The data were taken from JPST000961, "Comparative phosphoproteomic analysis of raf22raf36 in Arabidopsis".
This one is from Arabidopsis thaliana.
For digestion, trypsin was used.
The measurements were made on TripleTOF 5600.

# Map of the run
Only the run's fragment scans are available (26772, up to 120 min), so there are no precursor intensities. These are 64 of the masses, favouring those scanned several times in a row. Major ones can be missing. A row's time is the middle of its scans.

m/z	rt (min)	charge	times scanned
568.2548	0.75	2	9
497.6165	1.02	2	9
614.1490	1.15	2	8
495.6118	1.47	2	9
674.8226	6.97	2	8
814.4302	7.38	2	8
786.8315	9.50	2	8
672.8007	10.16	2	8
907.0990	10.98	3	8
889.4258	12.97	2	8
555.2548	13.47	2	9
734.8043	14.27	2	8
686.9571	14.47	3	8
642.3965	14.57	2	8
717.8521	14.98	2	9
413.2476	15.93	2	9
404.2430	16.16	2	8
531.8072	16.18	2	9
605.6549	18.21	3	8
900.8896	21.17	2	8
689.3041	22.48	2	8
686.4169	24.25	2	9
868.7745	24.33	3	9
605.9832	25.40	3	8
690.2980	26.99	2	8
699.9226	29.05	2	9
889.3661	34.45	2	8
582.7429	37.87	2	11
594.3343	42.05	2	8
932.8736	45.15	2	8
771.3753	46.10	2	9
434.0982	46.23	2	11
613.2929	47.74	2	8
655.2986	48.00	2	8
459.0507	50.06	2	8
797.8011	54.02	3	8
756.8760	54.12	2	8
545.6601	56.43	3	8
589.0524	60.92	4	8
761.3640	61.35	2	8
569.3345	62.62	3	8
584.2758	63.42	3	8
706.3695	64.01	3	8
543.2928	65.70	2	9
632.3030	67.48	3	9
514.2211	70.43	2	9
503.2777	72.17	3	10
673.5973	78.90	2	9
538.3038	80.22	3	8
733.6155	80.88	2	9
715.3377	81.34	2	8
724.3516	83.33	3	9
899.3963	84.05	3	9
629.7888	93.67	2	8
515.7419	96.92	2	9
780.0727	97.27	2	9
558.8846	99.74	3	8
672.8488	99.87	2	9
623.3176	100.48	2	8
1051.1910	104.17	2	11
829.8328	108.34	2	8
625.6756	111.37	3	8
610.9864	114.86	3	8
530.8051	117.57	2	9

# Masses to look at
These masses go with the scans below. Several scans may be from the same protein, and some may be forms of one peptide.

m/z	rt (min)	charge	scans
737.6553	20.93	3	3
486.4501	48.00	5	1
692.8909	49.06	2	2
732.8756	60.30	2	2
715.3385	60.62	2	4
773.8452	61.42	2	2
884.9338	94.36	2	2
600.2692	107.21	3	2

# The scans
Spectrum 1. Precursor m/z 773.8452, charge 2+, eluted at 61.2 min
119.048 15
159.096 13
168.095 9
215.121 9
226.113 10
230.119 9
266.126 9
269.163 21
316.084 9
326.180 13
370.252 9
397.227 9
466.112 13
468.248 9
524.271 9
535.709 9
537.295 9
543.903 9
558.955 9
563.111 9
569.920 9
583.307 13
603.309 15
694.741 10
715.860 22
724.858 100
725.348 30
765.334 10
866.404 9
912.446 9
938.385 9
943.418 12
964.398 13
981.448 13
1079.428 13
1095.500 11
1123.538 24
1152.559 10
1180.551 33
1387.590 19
Assigned peaks: 724.858 (precursor-H3PO4++), 1180.551 (b11-H3PO4+), 1123.538 (b10-H3PO4+), 269.163 (y2+), 159.096 (imm(W)), 326.180 (y3+), 583.307 (y5+), 964.398 (b8+), 981.448 (y9-H3PO4+), 1079.428 (y9+), 765.334 (precursor-NH3++), 266.126 (int(AGH)), 397.227 (y4+), 468.248 (b4+), 866.404 (b8-H3PO4+), 912.446 (y8+)
Top candidate: PRVDS[Phospho]SQNWAGHI (medium) / PRVDSS[Phospho]QNWAGHI (very low)
Source protein: DUF3700 domain-containing protein (At5g43830, A0A178U6D3)

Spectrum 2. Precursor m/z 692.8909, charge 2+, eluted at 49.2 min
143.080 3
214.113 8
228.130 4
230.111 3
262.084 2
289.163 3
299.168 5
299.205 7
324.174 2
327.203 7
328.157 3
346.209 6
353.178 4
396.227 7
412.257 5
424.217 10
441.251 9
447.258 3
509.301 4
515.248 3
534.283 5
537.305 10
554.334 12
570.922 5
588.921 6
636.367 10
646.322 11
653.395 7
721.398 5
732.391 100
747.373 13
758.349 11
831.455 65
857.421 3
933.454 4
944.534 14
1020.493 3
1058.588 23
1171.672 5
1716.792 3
Assigned peaks: 732.391 (y8+), 831.455 (y9+), 1058.588 (y11+), 944.534 (y10+), 554.334 (b6+), 424.217 (b5-NH3+), 636.367 (b7-NH3+), 537.305 (b6-NH3+), 441.251 (b5+), 327.203 (b4+), 653.395 (b7+), 346.209 (y4+), 1171.672 (y12+), 534.283 (y6+), 412.257 (int(ALNI)), 515.248 (int(PTSTGA)), 143.080 (b2+), 447.258 (y5+)
Top candidate: AAALNIVPTSTGAAK (high)
Source protein: Glyceraldehyde-3-phosphate dehydrogenase GAPA1, chloroplastic (GAPA1, P25856) (or a close relative)

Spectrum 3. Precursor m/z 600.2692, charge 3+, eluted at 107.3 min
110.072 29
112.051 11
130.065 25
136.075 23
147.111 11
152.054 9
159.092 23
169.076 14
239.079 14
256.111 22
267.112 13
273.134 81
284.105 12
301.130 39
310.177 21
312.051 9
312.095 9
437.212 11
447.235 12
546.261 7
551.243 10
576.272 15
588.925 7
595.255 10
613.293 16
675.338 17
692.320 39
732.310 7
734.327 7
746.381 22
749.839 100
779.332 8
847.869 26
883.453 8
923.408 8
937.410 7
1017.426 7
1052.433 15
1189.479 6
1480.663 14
Assigned peaks: 749.839 (y14++), 273.134 (a2+), 692.320 (y13++), 301.130 (b2+), 110.072 (imm(H)), 159.092 (imm(W)), 136.075 (imm(Y)), 746.381 (y6+), 310.177 (y2+), 675.338 (y5+), 613.293 (y11++), 576.272 (y4+), 1480.663 (y14-H2O+), 284.105 (b2-NH3+), 447.235 (y3+), 437.212 (int(HAVE)), 147.111 (y1+), 883.453 (y7+)
Top candidate: NWDGTGGNNHAVEHYK (high)
Source protein: Ubiquitin carboxyl-terminal hydrolase 14 (UBP14, Q8L6Y1)

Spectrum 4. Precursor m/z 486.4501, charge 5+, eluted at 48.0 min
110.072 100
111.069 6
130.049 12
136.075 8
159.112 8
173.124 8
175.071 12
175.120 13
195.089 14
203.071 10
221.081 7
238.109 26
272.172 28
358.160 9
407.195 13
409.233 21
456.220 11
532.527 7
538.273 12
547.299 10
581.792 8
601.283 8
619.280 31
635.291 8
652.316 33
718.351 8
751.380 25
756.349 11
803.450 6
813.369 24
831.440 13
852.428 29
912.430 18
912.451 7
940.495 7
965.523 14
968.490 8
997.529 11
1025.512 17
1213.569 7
Assigned peaks: 110.072 (imm(H)), 652.316 (y5+), 852.428 (y7+), 272.172 (y2+), 751.380 (y6+), 409.233 (y3+), 195.089 (int(GH)), 965.523 (y8+), 175.120 (y1+), 538.273 (y4+), 175.071 (a2+), 456.220 (int(SRPD)), 136.075 (imm(Y)), 635.291 (y5-NH3+), 1213.569 (b11+)
Top candidate: DSVGHYSRPDVLHLTVNEHPR (fairly high)
Source protein: Nitrilase 1 (NIT1, P32961)

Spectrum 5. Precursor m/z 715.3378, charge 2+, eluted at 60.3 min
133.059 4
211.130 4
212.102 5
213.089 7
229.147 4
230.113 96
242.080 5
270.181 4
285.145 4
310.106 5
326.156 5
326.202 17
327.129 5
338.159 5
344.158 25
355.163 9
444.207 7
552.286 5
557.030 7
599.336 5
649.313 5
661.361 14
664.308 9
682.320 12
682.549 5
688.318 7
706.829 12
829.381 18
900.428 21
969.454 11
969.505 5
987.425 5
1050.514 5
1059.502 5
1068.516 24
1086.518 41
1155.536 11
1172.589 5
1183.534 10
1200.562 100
Assigned peaks: 1200.562 (b12+), 230.113 (y2+), 1086.518 (b11+), 344.158 (y3+), 1068.516 (b11-H2O+), 900.428 (b9+), 829.381 (b8+), 682.320 (b7+), 706.829 (precursor-NH3++), 969.454 (b10-H2O+), 1183.534 (b12-NH3+), 664.308 (b7-H2O+), 355.163 (b4-H2O+), 213.089 (y2-NH3+), 444.207 (b5+), 212.102 (y2-H2O+), 242.080 (b3-H2O+), 327.129 (y3-NH3+), 649.313 (b13++), 133.059 (y1+)
Top candidate: DGSLATHFASVNPN (high)
Source protein: DUF3700 domain-containing protein (At5g43830, A0A178U6D3)

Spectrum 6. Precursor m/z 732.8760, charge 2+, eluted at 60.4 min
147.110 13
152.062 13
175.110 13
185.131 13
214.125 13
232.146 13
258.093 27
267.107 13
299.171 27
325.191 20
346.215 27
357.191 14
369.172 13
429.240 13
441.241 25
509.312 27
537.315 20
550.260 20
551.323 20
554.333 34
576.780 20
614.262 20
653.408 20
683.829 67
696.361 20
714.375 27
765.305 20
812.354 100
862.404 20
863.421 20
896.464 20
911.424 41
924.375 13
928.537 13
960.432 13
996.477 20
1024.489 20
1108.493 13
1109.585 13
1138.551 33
Assigned peaks: 812.354 (y8+), 911.424 (y9+), 554.333 (b6+), 1138.551 (y11+), 299.171 (int(ALN)), 346.215 (y4+), 714.375 (y8-H3PO4+), 441.241 (b5+), 614.262 (y6+), 653.408 (b7+), 1024.489 (y10+), 147.110 (y1+), 429.240 (y5-H3PO4+)
Top candidate: AAALNIVPTST[Phospho]GAAK (low) / AAALNIVPTS[Phospho]TGAAK (very low) / AAALNIVPT[Phospho]STGAAK (very low)
Source protein: Glyceraldehyde-3-phosphate dehydrogenase GAPA1, chloroplastic (GAPA1, P25856) (or a close relative)

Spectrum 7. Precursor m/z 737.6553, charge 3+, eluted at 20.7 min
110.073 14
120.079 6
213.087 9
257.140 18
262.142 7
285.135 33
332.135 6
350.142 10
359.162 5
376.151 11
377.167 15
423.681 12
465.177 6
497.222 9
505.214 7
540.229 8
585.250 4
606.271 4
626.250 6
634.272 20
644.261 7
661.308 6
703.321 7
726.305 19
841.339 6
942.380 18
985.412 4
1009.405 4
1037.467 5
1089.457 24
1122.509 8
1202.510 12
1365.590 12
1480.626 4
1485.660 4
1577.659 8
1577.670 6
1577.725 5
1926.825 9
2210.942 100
Assigned peaks: 2210.942 (precursor+), 285.135 (b2+), 1089.457 (y8+), 634.272 (b5+), 726.305 (y5+), 942.380 (y7+), 257.140 (a2+), 377.167 (y3+), 110.073 (imm(H)), 1365.590 (y10+), 423.681 (b7++), 376.151 (int(PDY)), 497.222 (b4+), 213.087 (int(PD)), 1926.825 (y15+), 540.229 (y4+), 1122.509 (b9+), 262.142 (y2+), 505.214 (b8++), 841.339 (y6+), 1577.670 (y12+), 120.079 (imm(F)), 465.177 (int(DWY)), 359.162 (y3-H2O+), 1037.467 (y16++), 1485.660 (b12+), 1009.405 (b8+), 1480.626 (y11+)
Top candidate: HFPDHPDYLFTDWYDDK (high)
Source protein: Nitrilase 1 (NIT1, P32961)

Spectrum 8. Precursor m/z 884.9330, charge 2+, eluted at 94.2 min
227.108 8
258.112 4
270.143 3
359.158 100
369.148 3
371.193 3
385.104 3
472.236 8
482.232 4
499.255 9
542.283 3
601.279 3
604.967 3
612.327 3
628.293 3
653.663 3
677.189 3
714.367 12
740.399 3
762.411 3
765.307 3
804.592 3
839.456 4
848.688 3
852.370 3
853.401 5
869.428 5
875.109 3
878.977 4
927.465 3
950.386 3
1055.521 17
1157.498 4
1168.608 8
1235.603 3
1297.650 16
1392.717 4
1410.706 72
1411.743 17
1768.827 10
Assigned peaks: 359.158 (y3+), 1410.706 (b12+), 1055.521 (b9+), 1297.650 (b11+), 714.367 (y6+), 499.255 (b4+), 472.236 (y4+), 869.428 (b7+), 482.232 (b4-NH3+), 1392.717 (b12-H2O+), 612.327 (b5+), 371.193 (int(QEI)), 601.279 (y5+), 740.399 (b6+)
Top candidate: LQQEIQEGEIEIPEN (high)
Source protein: Large ribosomal subunit protein uL11y (RPL12B, Q9LFH5)

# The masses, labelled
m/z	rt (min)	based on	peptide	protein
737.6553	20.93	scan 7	HFPDHPDYLFTDWYDDK	NIT1
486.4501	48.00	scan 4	DSVGHYSRPDVLHLTVNEHPR	NIT1
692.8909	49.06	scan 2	AAALNIVPTSTGAAK	GAPA1 (or a close relative)
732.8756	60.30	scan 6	AAALNIVPTST[Phospho]GAAK (site uncertain)	GAPA1 (or a close relative)
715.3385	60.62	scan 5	DGSLATHFASVNPN	DUF3700 domain-containing protein (A0A178U6D3)
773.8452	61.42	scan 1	PRVDS[Phospho]SQNWAGHI (site uncertain)	DUF3700 domain-containing protein (A0A178U6D3)
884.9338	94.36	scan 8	LQQEIQEGEIEIPEN	RPL12B
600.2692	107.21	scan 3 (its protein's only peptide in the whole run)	NWDGTGGNNHAVEHYK	UBP14 (rests on one peptide)

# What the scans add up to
- Scans 1 and 5: 2 peptides of DUF3700 domain-containing protein (At5g43830, A0A178U6D3). These scans cover residues 30-43 and 239-251 of its 251 residues.
- Scans 4 and 7: 2 peptides of Nitrilase 1 (NIT1, P32961). These scans cover residues 243-259 and 308-328 of its 346 residues.